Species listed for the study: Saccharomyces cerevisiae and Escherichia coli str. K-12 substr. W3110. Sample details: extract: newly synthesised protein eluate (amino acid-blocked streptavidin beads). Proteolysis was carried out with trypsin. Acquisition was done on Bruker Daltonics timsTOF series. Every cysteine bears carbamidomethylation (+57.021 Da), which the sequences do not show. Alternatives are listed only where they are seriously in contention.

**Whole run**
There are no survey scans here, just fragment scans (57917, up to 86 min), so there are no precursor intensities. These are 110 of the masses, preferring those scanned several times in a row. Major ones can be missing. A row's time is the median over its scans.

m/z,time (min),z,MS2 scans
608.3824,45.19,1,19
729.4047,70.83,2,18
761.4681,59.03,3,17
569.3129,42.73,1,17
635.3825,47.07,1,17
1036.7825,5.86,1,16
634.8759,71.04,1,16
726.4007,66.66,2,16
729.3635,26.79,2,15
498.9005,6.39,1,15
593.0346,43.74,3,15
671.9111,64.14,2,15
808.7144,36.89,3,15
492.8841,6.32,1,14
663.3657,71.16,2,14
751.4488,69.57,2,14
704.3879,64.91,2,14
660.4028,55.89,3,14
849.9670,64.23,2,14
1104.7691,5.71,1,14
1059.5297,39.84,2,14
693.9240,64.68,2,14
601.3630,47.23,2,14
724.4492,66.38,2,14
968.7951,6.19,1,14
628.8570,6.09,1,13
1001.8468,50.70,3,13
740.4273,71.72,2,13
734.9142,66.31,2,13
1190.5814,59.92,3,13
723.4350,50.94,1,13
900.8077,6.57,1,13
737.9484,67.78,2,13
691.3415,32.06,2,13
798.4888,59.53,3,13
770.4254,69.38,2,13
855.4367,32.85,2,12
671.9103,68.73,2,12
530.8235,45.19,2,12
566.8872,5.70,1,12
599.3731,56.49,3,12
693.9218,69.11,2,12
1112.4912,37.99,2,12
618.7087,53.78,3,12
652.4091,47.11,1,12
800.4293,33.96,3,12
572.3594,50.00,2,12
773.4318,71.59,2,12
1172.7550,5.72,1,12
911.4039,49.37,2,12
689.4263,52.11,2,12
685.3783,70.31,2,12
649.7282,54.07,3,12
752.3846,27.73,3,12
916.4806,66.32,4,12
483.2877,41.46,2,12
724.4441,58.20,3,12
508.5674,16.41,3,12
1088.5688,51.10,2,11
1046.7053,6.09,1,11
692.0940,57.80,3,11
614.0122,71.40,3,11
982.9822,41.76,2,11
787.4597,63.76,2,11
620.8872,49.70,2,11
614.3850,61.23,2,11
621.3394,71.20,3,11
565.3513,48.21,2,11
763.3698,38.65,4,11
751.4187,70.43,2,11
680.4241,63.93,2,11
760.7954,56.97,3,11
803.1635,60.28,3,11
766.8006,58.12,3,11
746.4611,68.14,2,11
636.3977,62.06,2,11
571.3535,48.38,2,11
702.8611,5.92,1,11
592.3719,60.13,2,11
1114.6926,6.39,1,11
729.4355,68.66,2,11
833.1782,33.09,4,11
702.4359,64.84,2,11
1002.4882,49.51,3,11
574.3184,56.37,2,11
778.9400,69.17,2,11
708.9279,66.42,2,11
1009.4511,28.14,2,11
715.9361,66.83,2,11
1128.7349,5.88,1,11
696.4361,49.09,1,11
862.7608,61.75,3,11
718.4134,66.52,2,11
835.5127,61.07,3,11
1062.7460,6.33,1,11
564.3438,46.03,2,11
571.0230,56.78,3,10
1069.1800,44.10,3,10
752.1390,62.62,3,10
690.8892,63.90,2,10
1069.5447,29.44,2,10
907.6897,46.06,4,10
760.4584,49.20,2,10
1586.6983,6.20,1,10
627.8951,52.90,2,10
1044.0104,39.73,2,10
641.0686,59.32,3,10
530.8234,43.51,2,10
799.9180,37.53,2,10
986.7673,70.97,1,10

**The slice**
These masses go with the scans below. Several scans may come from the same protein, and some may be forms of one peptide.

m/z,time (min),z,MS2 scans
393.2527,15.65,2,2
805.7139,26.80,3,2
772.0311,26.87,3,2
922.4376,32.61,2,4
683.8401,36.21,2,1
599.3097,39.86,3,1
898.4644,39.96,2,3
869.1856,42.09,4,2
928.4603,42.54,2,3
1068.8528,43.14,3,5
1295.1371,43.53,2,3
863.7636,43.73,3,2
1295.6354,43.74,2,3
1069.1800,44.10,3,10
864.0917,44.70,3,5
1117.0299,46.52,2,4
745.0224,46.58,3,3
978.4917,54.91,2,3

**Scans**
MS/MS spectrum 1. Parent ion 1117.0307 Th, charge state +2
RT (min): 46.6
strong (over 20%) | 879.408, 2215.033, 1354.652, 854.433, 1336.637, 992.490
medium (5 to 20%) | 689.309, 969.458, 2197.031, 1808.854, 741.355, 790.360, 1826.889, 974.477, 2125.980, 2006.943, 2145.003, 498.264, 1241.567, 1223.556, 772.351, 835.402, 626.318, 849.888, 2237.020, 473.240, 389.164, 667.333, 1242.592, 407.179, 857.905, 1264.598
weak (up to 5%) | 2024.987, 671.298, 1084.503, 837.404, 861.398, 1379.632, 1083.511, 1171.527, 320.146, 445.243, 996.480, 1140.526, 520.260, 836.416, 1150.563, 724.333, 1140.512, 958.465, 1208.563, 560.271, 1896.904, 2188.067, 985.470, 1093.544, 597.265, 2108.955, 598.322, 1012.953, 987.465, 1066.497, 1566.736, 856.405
Best hit: IQQQQDIDNGTLPDFISETA
Estimated confidence: 99%
Protein: Malate synthase A (aceB, P08997)
Peak assignments: y3 (320.146) | y4-H2O (389.164) | y4 (407.179) | internal-LPDF (473.240) | b4 (498.264) | y5 (520.260) | internal-PDFIS (560.271) | b5 (626.318) | y6 (667.333) | internal-PDFISE (689.309) | b6-NH3 (724.333) | b6 (741.355) | b7-H2O (836.416) | b7-NH3 (837.404) | b7 (854.433) | y8-H2O (861.398) | y8 (879.408) | b8 (969.458) | y9-H2O (974.477) | y9 (992.490) | b9-NH3 (1066.497) | b9 (1083.511) | y10 (1093.544) | b10 (1140.526) | y11 (1150.563) | b11-H2O (1223.556) | b11 (1241.567) | y12 (1264.598) | b12-H2O (1336.637) | b12 (1354.652) | y13 (1379.632) | b14 (1566.736) | b16-H2O (1808.854) | b16 (1826.889) | b17-NH3 (1896.904) | b18-H2O (2024.987) | b19-H2O (2125.980)

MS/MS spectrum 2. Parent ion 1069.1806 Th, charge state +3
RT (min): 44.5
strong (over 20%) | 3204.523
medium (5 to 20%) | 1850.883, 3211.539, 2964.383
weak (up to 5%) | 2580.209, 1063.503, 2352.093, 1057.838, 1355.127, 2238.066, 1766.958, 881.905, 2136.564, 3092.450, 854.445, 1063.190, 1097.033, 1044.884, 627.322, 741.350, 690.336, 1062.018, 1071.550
Best hit: IQQQQDIDN[Deamidated]GTLPDFISETASIRDADWK
Estimated confidence: 40%
Protein: Malate synthase A (aceB, P08997), if the peptide is right
Peak assignments: b6 (741.350) | b7 (854.445) | p-H2O^3 (1063.190) | p-NH3^3 (1063.503) | y16 (1850.883) | y21 (2352.093) | y23 (2580.209) | y26 (2964.383) | y27 (3092.450)

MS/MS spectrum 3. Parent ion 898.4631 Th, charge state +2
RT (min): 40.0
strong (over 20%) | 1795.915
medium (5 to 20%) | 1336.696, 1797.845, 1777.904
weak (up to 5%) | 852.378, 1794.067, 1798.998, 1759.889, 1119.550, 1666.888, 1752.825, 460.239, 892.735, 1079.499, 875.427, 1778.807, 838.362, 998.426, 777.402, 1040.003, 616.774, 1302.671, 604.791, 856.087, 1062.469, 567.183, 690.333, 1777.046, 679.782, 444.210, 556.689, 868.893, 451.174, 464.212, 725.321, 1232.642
Best hit: ETTKPSFQDVLEFVR
Estimated confidence: 60%
Protein: Pole-localizer protein TmaR (tmaR, P0A8M8), if the peptide is right
Peak assignments: b4 (460.239) | y11 (1336.696) | y14 (1666.888) | p (1795.915)

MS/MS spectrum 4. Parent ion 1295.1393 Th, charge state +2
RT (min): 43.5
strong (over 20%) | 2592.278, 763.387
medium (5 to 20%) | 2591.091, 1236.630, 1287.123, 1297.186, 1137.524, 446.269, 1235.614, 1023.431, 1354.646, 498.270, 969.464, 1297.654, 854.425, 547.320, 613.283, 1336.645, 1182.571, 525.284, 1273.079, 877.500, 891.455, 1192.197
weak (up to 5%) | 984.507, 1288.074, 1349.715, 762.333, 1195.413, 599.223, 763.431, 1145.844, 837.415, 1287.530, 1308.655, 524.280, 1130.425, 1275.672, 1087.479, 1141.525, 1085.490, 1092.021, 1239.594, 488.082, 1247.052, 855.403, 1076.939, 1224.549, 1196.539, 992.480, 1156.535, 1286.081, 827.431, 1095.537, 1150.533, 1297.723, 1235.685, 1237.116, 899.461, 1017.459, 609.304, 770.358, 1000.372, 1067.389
Against scan 1, this peptide measures about 356.22 Da heavier. Recurring here: scan 1's b4, b7, b8 and b12. Moved by the same mass: that scan's y4 to 763.387 (y7 here), y8 to 1235.614 (y11 here).
Best hit: IQQQQDIDNGTLPDFISETASIR
Estimated confidence: 90%
Protein: Malate synthase A (aceB, P08997)
Peak assignments: y4 (446.269) | b4 (498.270) | y5 (547.320) | b5-NH3 (609.304) | y7 (763.387) | b7-NH3 (837.415) | b7 (854.425) | b8 (969.464) | b11-NH3 (1224.549) | y11 (1235.614) | b12-H2O (1336.645) | b12 (1354.646)

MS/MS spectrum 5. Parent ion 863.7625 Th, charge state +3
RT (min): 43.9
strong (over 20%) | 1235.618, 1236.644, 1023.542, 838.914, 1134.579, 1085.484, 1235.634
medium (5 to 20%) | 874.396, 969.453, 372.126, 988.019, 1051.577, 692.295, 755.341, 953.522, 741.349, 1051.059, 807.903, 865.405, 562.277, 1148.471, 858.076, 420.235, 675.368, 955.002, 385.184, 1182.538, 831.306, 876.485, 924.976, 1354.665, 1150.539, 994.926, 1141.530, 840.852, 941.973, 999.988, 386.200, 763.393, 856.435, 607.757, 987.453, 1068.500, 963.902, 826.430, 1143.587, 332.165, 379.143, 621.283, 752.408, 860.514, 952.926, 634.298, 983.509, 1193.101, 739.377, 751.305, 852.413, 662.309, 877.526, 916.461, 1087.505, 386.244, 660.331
The same neutral mass as scan 4, in a different charge state and at about the same time. Recurring here: that scan's b8, b12, y7 and y11.
Best hit: IQQQQDIDNGTLPDFISETASIR
Estimated confidence: 90%
Protein: Malate synthase A (aceB, P08997)
Peak assignments: b6 (741.349) | y7 (763.393) | p-NH3^3 (858.076) | y8 (876.485) | y17-NH3^2 (916.461) | y17^2 (924.976) | b8 (969.453) | y9 (1023.542) | y11 (1235.634) | b12 (1354.665)

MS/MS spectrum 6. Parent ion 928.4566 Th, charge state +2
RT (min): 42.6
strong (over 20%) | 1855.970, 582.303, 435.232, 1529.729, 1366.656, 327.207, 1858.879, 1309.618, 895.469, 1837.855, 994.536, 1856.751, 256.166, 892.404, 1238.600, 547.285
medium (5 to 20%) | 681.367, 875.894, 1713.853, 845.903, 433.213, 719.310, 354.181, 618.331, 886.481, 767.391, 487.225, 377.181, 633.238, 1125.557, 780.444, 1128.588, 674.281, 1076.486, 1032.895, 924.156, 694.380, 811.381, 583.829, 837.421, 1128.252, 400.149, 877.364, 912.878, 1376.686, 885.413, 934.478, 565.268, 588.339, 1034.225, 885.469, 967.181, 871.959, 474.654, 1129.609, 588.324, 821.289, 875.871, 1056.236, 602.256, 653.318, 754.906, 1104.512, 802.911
Best hit: AAIAYGADEVDVVFPYR
Estimated confidence: 99%
Protein: Deoxyribose-phosphate aldolase (deoC, Q8XB36)
Peak assignments: b3 (256.166) | b4 (327.207) | y3 (435.232) | b6 (547.285) | y4-NH3 (565.268) | y4 (582.303) | b7 (618.331) | y5 (681.367) | y6 (780.444) | y7 (895.469) | y8 (994.536) | b11 (1076.486) | y10 (1238.600) | y11 (1309.618) | y12 (1366.656) | y13 (1529.729) | y15 (1713.853)

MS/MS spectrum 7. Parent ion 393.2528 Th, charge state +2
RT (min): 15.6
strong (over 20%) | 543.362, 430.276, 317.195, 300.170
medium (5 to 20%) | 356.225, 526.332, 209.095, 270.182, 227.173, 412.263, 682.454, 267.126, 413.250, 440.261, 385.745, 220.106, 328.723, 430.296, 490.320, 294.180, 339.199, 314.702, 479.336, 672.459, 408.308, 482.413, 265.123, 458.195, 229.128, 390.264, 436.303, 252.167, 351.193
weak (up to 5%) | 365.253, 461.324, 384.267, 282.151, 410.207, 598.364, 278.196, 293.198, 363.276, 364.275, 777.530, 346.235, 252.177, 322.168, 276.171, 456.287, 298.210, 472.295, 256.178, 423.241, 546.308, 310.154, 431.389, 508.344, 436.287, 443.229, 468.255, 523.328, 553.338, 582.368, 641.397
Best hit: NKLLAAR
Estimated confidence: 80%
Protein: Malate synthase A (aceB, P08997), if the peptide is right
Peak assignments: internal-LL (227.173) | y2-NH3 (229.128) | internal-LLA (298.210) | y3-NH3 (300.170) | y3 (317.195) | b3-NH3 (339.199) | b3 (356.225) | y4-NH3 (413.250) | y4 (430.276) | b5-NH3 (523.328) | y5-NH3 (526.332) | y5 (543.362)

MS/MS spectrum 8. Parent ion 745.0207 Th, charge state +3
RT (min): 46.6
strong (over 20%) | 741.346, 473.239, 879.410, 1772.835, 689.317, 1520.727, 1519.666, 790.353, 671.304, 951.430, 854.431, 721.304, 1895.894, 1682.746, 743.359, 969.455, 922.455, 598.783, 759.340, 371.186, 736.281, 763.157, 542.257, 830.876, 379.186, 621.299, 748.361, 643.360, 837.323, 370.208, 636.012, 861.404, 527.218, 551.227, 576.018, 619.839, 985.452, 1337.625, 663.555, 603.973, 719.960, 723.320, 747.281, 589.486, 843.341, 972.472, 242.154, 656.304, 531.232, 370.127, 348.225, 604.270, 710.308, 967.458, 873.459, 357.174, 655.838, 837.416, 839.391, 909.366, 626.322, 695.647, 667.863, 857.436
The same neutral mass as scan 1, in a different charge state and at about the same time. Recurring here: scan 1's b5, b6, b7, b8 and y8.
Best hit: IQQQQDIDNGTLPDFISETA
Estimated confidence: 90%
Protein: Malate synthase A (aceB, P08997)
Peak assignments: b2 (242.154) | internal-QDI (357.174) | b3 (370.208) | internal-LPDF (473.239) | b5 (626.322) | b6 (741.346) | b7-NH3 (837.416) | b7 (854.431) | y8-H2O (861.404) | y8 (879.410) | b8-H2O (951.430) | b8 (969.455) | b12-NH3 (1337.625) | b17-H2O (1895.894)

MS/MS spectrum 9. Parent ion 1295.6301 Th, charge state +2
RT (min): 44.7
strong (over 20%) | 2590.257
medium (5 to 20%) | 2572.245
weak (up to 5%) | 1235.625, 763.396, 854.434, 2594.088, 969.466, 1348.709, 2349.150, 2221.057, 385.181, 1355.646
Relative to scan 5, this peptide measures about 0.98 Da heavier. Recurring here: that scan's b8, y7 and y11. Shifted by that mass: that scan's b12 to 1355.646.
Best hit: IQQQQDIDN[Deamidated]GTLPDFISETASIR
Estimated confidence: 85%
Protein: Malate synthase A (aceB, P08997)
Peak assignments: y7 (763.396) | b7 (854.434) | b8 (969.466) | y11 (1235.625) | y12 (1348.709) | b12 (1355.646) | y20 (2221.057) | y21 (2349.150) | p (2590.257)

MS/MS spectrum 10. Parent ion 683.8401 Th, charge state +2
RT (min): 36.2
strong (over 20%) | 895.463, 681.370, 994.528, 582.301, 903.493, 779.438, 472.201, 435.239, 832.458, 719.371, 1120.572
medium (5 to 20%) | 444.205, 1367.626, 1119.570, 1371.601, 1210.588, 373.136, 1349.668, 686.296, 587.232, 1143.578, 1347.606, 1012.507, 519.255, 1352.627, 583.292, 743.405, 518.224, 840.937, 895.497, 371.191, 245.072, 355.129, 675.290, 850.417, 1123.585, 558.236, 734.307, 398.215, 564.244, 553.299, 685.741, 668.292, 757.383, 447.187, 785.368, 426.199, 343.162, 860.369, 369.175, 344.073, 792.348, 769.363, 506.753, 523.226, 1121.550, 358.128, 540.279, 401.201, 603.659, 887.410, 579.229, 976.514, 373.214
Compared with scan 6, the neutral mass is about 489.23 Da lighter. Shared peaks include scan 6's y3, y4, y5, y7 and y8.
Best hit: GADEVDVVFPYR
Estimated confidence: 90%
Protein: Deoxyribose-phosphate aldolase (deoC, Q8XB36)
Peak assignments: b4-H2O (355.129) | b4 (373.136) | y3 (435.239) | a5 (444.205) | b5 (472.201) | y4 (582.301) | b6 (587.232) | b7-H2O (668.292) | y5 (681.370) | b7 (686.296) | b8 (785.368) | y7 (895.463) | y8-H2O (976.514) | y8 (994.528) | y9 (1123.585)

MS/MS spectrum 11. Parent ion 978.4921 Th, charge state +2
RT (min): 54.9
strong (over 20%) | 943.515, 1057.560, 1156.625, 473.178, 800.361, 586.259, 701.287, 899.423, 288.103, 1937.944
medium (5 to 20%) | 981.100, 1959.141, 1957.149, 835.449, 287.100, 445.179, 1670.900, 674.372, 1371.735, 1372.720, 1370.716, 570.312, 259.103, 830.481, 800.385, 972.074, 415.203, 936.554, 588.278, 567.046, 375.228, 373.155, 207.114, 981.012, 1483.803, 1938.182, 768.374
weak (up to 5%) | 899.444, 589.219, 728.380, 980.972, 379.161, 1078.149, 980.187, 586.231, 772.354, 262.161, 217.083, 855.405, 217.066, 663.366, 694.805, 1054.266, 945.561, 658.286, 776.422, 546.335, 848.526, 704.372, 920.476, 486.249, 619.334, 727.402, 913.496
Best hit: no confident match

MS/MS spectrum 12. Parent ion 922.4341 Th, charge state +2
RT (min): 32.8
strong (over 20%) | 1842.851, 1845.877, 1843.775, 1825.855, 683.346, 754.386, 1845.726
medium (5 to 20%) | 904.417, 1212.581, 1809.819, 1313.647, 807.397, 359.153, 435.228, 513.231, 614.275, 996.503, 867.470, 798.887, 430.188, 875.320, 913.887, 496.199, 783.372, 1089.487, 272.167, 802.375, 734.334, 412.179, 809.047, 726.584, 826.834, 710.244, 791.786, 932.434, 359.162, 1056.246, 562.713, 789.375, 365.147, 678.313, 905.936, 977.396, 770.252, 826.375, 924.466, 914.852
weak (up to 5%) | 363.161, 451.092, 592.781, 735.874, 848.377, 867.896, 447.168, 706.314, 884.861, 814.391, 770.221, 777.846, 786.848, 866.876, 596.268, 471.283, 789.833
Best hit: TEQATTTDELAFTRPY
Estimated confidence: 99%
Protein: Malate synthase A (aceB, P08997)
Peak assignments: b3 (359.153) | b4-H2O (412.179) | b4 (430.188) | y3 (435.228) | internal-TTDE (447.168) | b5-H2O (513.231) | b6-H2O (614.275) | y5 (683.346) | y6 (754.386) | b14^2 (783.372) | y14-NH3^2 (798.887) | y14^2 (807.397) | b8 (848.377) | y7 (867.470) | b9 (977.396) | y8 (996.503) | y10 (1212.581) | y11 (1313.647)

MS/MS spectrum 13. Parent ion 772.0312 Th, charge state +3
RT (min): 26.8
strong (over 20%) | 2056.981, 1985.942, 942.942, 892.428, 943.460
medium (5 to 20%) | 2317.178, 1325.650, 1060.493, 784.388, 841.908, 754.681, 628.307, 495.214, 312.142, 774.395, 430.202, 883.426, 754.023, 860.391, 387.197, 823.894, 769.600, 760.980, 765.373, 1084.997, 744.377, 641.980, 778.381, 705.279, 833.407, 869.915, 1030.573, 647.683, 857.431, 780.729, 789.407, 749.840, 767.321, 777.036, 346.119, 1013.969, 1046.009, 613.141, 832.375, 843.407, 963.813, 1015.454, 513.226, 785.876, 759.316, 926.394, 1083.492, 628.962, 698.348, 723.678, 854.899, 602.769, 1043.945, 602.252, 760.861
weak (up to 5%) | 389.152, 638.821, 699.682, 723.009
Best hit: EQATTTDELAFTRPYGEQEK
Estimated confidence: 90%
Protein: Malate synthase A (aceB, P08997)
Peak assignments: b4 (430.202) | b5-H2O (513.226) | y13^2 (784.388) | y7-H2O (832.375) | y14-NH3^2 (833.407) | y14^2 (841.908) | y15-H2O^2 (883.426) | y15^2 (892.428) | y16^2 (942.942) | b10 (1060.493) | y11 (1325.650) | y17 (1985.942) | y18 (2056.981)

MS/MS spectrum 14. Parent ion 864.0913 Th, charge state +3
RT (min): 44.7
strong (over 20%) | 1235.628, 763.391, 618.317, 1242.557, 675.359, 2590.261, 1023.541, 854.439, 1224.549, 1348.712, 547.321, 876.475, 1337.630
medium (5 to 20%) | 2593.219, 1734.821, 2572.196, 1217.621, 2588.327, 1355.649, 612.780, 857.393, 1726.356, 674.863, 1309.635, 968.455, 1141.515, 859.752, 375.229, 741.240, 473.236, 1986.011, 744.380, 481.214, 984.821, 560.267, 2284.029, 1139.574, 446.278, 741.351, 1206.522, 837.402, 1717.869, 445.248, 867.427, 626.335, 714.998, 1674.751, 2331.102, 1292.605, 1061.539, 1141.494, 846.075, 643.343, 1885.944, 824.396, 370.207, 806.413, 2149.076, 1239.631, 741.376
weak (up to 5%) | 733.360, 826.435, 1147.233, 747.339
The same neutral mass as scan 9, in a different charge state and at about the same time. Recurring here: scan 9's b7, b12, y7, y11 and y12.
Best hit: IQQQQDIDN[Deamidated]GTLPDFISETASIR
Estimated confidence: 95%
Protein: Malate synthase A (aceB, P08997)
Peak assignments: b3 (370.207) | y3 (375.229) | y4 (446.278) | y5 (547.321) | y11^2 (618.317) | b5 (626.335) | y12^2 (674.863) | b6 (741.351) | y7 (763.391) | b7-NH3 (837.402) | b7 (854.439) | y8 (876.475) | y9 (1023.541) | b10 (1141.515) | y11-H2O (1217.621) | b11-H2O (1224.549) | y11 (1235.628) | b11 (1242.557) | b12-H2O (1337.630) | y12 (1348.712) | b12 (1355.649) | y21-H2O (2331.102) | p (2590.261)

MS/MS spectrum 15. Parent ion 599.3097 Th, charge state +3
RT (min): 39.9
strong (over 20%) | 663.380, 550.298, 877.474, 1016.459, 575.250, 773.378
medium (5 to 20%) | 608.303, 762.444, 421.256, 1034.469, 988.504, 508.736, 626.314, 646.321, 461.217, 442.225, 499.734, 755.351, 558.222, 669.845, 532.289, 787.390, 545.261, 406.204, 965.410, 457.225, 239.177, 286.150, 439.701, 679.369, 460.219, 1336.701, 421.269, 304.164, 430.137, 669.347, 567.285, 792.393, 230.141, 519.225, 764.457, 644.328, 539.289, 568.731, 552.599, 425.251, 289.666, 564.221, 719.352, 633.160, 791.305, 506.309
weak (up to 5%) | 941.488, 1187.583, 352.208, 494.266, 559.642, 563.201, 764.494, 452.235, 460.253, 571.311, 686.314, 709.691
Best hit: ETTKPSFQDVLEFVR
Estimated confidence: 99%
Protein: Pole-localizer protein TmaR (tmaR, P0A8M8)
Peak assignments: y3 (421.256) | b4-H2O (442.225) | internal-DVLE (457.225) | internal-PSFQ (460.219) | internal-KPSF (460.253) | y8-H2O^2 (494.266) | b9-H2O^2 (508.736) | y4-H2O (532.289) | b5-H2O (539.289) | y4 (550.298) | b10^2 (567.285) | b6-H2O (626.314) | b6 (644.328) | y5 (663.380) | y6 (762.444) | b7-H2O (773.378) | y7 (877.474) | y8-NH3 (988.504) | b9-H2O (1016.459) | b9 (1034.469) | y11 (1336.701)

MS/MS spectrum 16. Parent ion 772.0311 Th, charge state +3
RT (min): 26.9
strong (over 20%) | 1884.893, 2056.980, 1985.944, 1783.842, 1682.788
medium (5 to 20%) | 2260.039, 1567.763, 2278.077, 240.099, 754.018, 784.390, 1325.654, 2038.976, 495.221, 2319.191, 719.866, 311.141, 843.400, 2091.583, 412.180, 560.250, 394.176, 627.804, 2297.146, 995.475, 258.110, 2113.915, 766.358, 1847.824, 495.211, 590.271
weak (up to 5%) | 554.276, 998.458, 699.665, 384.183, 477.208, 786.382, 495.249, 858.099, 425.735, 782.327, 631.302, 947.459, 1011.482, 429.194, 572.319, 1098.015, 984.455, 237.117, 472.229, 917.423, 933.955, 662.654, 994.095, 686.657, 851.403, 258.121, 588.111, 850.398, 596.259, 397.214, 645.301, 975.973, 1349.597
The same precursor as scan 13 and at about the same time. Shared peaks include that scan's y11, y13^2, y17 and y18.
Best hit: EQATTTDELAFTRPYGEQEK
Estimated confidence: 99%
Protein: Malate synthase A (aceB, P08997)
Peak assignments: b2-H2O (240.099) | b2 (258.110) | b3-H2O (311.141) | b4-H2O (412.180) | y9^2 (554.276) | y5 (590.271) | y10^2 (627.804) | y17^3 (662.654) | y12^2 (719.866) | p-NH3^3 (766.358) | y13^2 (784.390) | y7 (850.398) | y7 M+1 (851.403) | y16-H2O^2 (933.955) | y17-H2O^2 (984.455) | y11 (1325.654) | y13 (1567.763) | y14 (1682.788) | y15 (1783.842) | y16 (1884.893) | y17 (1985.944) | b18 (2038.976) | y18 (2056.980)

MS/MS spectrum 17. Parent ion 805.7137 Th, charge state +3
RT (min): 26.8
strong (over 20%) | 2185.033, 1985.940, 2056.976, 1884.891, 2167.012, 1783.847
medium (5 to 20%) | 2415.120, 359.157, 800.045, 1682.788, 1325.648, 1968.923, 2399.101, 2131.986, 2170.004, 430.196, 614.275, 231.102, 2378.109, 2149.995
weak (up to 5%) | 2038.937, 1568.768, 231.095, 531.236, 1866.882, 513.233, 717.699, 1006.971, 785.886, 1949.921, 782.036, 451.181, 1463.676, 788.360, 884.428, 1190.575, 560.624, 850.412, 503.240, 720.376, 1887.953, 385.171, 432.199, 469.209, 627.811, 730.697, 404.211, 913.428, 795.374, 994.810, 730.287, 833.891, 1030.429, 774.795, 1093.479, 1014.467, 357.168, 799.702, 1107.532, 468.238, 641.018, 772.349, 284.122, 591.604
Relative to scan 13, this peptide measures about 101.05 Da heavier. Shared peaks include that scan's y11, y17 and y18.
Best hit: TEQATTTDELAFTRPYGEQEK
Estimated confidence: 99%
Protein: Malate synthase A (aceB, P08997)
Peak assignments: b2 (231.095) | b3 (359.157) | y3 (404.211) | b4 (430.196) | a5 (503.240) | b5-H2O (513.233) | b5 (531.236) | b6-H2O (614.275) | y10^2 (627.811) | p-H2O^3 (799.702) | p-NH3^3 (800.045) | b16^2 (913.428) | y9 (1107.532) | y11 (1325.648) | y14 (1682.788) | y15 (1783.847) | y16-H2O (1866.882) | y16 (1884.891) | y17-NH3 (1968.923) | y17 (1985.940) | y18-H2O (2038.937) | y18 (2056.976) | y19-H2O (2167.012) | y19 (2185.033) | p (2415.120)

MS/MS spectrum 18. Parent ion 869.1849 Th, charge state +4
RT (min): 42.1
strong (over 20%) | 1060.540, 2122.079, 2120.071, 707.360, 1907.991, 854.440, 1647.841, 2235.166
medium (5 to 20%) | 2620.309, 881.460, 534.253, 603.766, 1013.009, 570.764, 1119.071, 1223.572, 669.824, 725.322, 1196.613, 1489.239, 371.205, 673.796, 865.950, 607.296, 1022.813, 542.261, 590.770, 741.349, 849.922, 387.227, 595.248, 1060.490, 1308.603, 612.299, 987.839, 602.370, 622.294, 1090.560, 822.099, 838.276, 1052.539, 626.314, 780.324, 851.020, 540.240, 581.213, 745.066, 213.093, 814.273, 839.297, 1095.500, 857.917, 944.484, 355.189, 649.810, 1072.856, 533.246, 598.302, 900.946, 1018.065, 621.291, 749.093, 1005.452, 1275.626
Against scan 5, the neutral mass is about 884.44 Da heavier. Shared peaks include scan 5's b6. Moved by the same mass: scan 5's y7 to 1647.841 (y14 here), y9 to 1907.991 (y16 here), y11 to 2120.071 (y18 here).
Best hit: IQQQQDIDNGTLPDFISETASIRDADWKIR
Estimated confidence: 90%
Protein: Malate synthase A (aceB, P08997)
Peak assignments: y4 (602.370) | b5 (626.314) | y18^3 (707.360) | b6 (741.349) | y19^3 (745.066) | b7 (854.440) | y18^2 (1060.540) | b11-H2O (1223.572) | y14 (1647.841) | y16 (1907.991) | y18 (2120.071) | y23 (2620.309)

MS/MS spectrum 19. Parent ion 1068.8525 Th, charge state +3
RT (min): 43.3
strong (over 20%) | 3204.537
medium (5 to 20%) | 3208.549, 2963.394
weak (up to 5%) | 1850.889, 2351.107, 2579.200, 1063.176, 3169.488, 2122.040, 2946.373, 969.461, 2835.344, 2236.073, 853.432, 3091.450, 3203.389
Compared with scan 1, the neutral mass is about 971.49 Da heavier. Shared peaks include that scan's b8. Moved by the same mass: scan 1's y8 to 1850.889 (y16 here), y11 to 2122.040 (y19 here), y12 to 2236.073 (y20 here), y13 to 2351.107 (y21 here).
Best hit: IQQQQDIDNGTLPDFISETASIRDADWK
Estimated confidence: 90%
Protein: Malate synthase A (aceB, P08997)
Peak assignments: b8 (969.461) | p-NH3^3 (1063.176) | y16 (1850.889) | y19 (2122.040) | y20 (2236.073) | y21 (2351.107) | y23 (2579.200) | y25 (2835.344) | y26-NH3 (2946.373) | y26 (2963.394) | y27 (3091.450) | p (3204.537)

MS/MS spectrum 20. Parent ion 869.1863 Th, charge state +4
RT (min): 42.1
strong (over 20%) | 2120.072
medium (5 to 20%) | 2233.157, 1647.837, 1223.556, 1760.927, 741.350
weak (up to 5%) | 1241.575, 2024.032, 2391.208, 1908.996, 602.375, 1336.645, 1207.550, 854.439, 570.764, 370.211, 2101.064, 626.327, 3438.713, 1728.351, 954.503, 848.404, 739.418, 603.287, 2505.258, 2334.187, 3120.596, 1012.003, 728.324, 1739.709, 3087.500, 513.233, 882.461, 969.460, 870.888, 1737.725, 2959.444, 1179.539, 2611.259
Same precursor as scan 18 and at about the same time. The peaks in common include that scan's b5, b6, b7, y4, y14 and y18.
Best hit: IQQQQDIDNGTLPDFISETASIRDADWKIR
Estimated confidence: 90%
Protein: Malate synthase A (aceB, P08997)
Peak assignments: b3 (370.211) | y4 (602.375) | b5 (626.327) | b6 (741.350) | b7 (854.439) | y16^2 (954.503) | b8 (969.460) | y17^2 (1012.003) | b11-H2O (1223.556) | b11 (1241.575) | b12-H2O (1336.645) | y14 (1647.837) | y15 (1760.927) | y18 (2120.072) | y19 (2233.157) | y20 (2334.187) | y21 (2391.208) | y22 (2505.258) | y26-NH3 (2959.444) | y27-NH3 (3087.500)

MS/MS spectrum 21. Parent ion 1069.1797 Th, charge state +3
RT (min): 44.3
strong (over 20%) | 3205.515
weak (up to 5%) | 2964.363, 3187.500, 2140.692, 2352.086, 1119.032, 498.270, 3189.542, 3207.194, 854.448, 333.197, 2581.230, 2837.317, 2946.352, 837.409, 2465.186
Best hit: IQQQQDIDN[Deamidated]GTLPDFISETASIRDADWK
Estimated confidence: 45%
Protein: Malate synthase A (aceB, P08997), if the peptide is right
Peak assignments: y2 (333.197) | b4 (498.270) | b7-NH3 (837.409) | b7 (854.448) | y20^2 (1119.032) | y21 (2352.086) | y22 (2465.186) | y26-H2O (2946.352) | y26 (2964.363) | p (3205.515)

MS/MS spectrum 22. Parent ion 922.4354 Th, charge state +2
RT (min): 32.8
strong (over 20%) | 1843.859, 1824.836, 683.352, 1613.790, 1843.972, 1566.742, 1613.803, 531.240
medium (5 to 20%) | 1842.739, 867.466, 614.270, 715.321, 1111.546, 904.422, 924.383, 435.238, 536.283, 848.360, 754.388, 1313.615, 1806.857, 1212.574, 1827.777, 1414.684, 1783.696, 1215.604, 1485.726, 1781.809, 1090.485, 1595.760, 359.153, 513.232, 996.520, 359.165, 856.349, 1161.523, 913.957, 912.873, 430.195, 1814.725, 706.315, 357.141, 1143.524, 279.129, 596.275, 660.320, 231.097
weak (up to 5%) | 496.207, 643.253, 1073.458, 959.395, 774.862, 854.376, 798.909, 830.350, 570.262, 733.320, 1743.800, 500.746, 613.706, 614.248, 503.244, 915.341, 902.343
The same precursor as scan 12 and at about the same time. Shared peaks include scan 12's b4, b8, y3, y5, y6, y7, y8 and y10.
Best hit: TEQATTTDELAFTRPY
Estimated confidence: 99%
Protein: Malate synthase A (aceB, P08997)
Peak assignments: b2 (231.097) | y2 (279.129) | b3 (359.153) | b4 (430.195) | y3 (435.238) | a5 (503.244) | b5-H2O (513.232) | b5 (531.240) | y4 (536.283) | b6-H2O (614.270) | y5 (683.352) | b7-H2O (715.321) | y6 (754.388) | b14-NH3^2 (774.862) | b8-H2O (830.350) | b8 (848.360) | y7 (867.466) | b9-H2O (959.395) | y8 (996.520) | b10-NH3 (1073.458) | b10 (1090.485) | y9 (1111.546) | b11-H2O (1143.524) | b11 (1161.523) | y10 (1212.574) | y11 (1313.615) | y12 (1414.684) | y13 (1485.726) | y14-H2O (1595.760) | y14 (1613.790) | p (1843.859)

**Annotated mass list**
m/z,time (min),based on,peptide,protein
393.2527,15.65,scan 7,NKLLAAR (uncertain),"aceB, if the peptide is right"
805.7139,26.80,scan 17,TEQATTTDELAFTRPYGEQEK,aceB
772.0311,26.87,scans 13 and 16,EQATTTDELAFTRPYGEQEK,aceB
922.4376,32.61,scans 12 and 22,TEQATTTDELAFTRPY,aceB
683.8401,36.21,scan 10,GADEVDVVFPYR,deoC
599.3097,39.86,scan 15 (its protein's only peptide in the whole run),ETTKPSFQDVLEFVR,tmaR (rests on one peptide)
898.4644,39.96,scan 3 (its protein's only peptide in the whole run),ETTKPSFQDVLEFVR (uncertain),"tmaR, if the peptide is right (rests on one peptide)"
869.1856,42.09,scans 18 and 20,IQQQQDIDNGTLPDFISETASIRDADWKIR,aceB
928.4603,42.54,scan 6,AAIAYGADEVDVVFPYR,deoC
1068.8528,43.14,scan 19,IQQQQDIDNGTLPDFISETASIRDADWK,aceB
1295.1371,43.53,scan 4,IQQQQDIDNGTLPDFISETASIR,aceB
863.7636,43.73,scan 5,IQQQQDIDNGTLPDFISETASIR,aceB
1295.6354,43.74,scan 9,IQQQQDIDN[Deamidated]GTLPDFISETASIR,aceB
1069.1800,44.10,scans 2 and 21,IQQQQDIDN[Deamidated]GTLPDFISETASIRDADWK (only a guess),"aceB, if the peptide is right"
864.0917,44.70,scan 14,IQQQQDIDN[Deamidated]GTLPDFISETASIR,aceB
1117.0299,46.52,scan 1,IQQQQDIDNGTLPDFISETA,aceB
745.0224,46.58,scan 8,IQQQQDIDNGTLPDFISETA,aceB
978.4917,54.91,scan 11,unassigned,-

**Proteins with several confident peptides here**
- Scans 1, 4, 5, 8, 9, 12, 13, 14, 16, 17, 18, 19, 20 and 22: 7 peptides of Malate synthase A (aceB, P08997). These scans cover residues 2-22 and 52-81 of its 533 residues. Scans 2, 7 and 21 may belong here too.
- Scans 6 and 10: 2 peptides of Deoxyribose-phosphate aldolase (deoC, Q8XB36). These scans cover residues 92-108 of its 259 residues.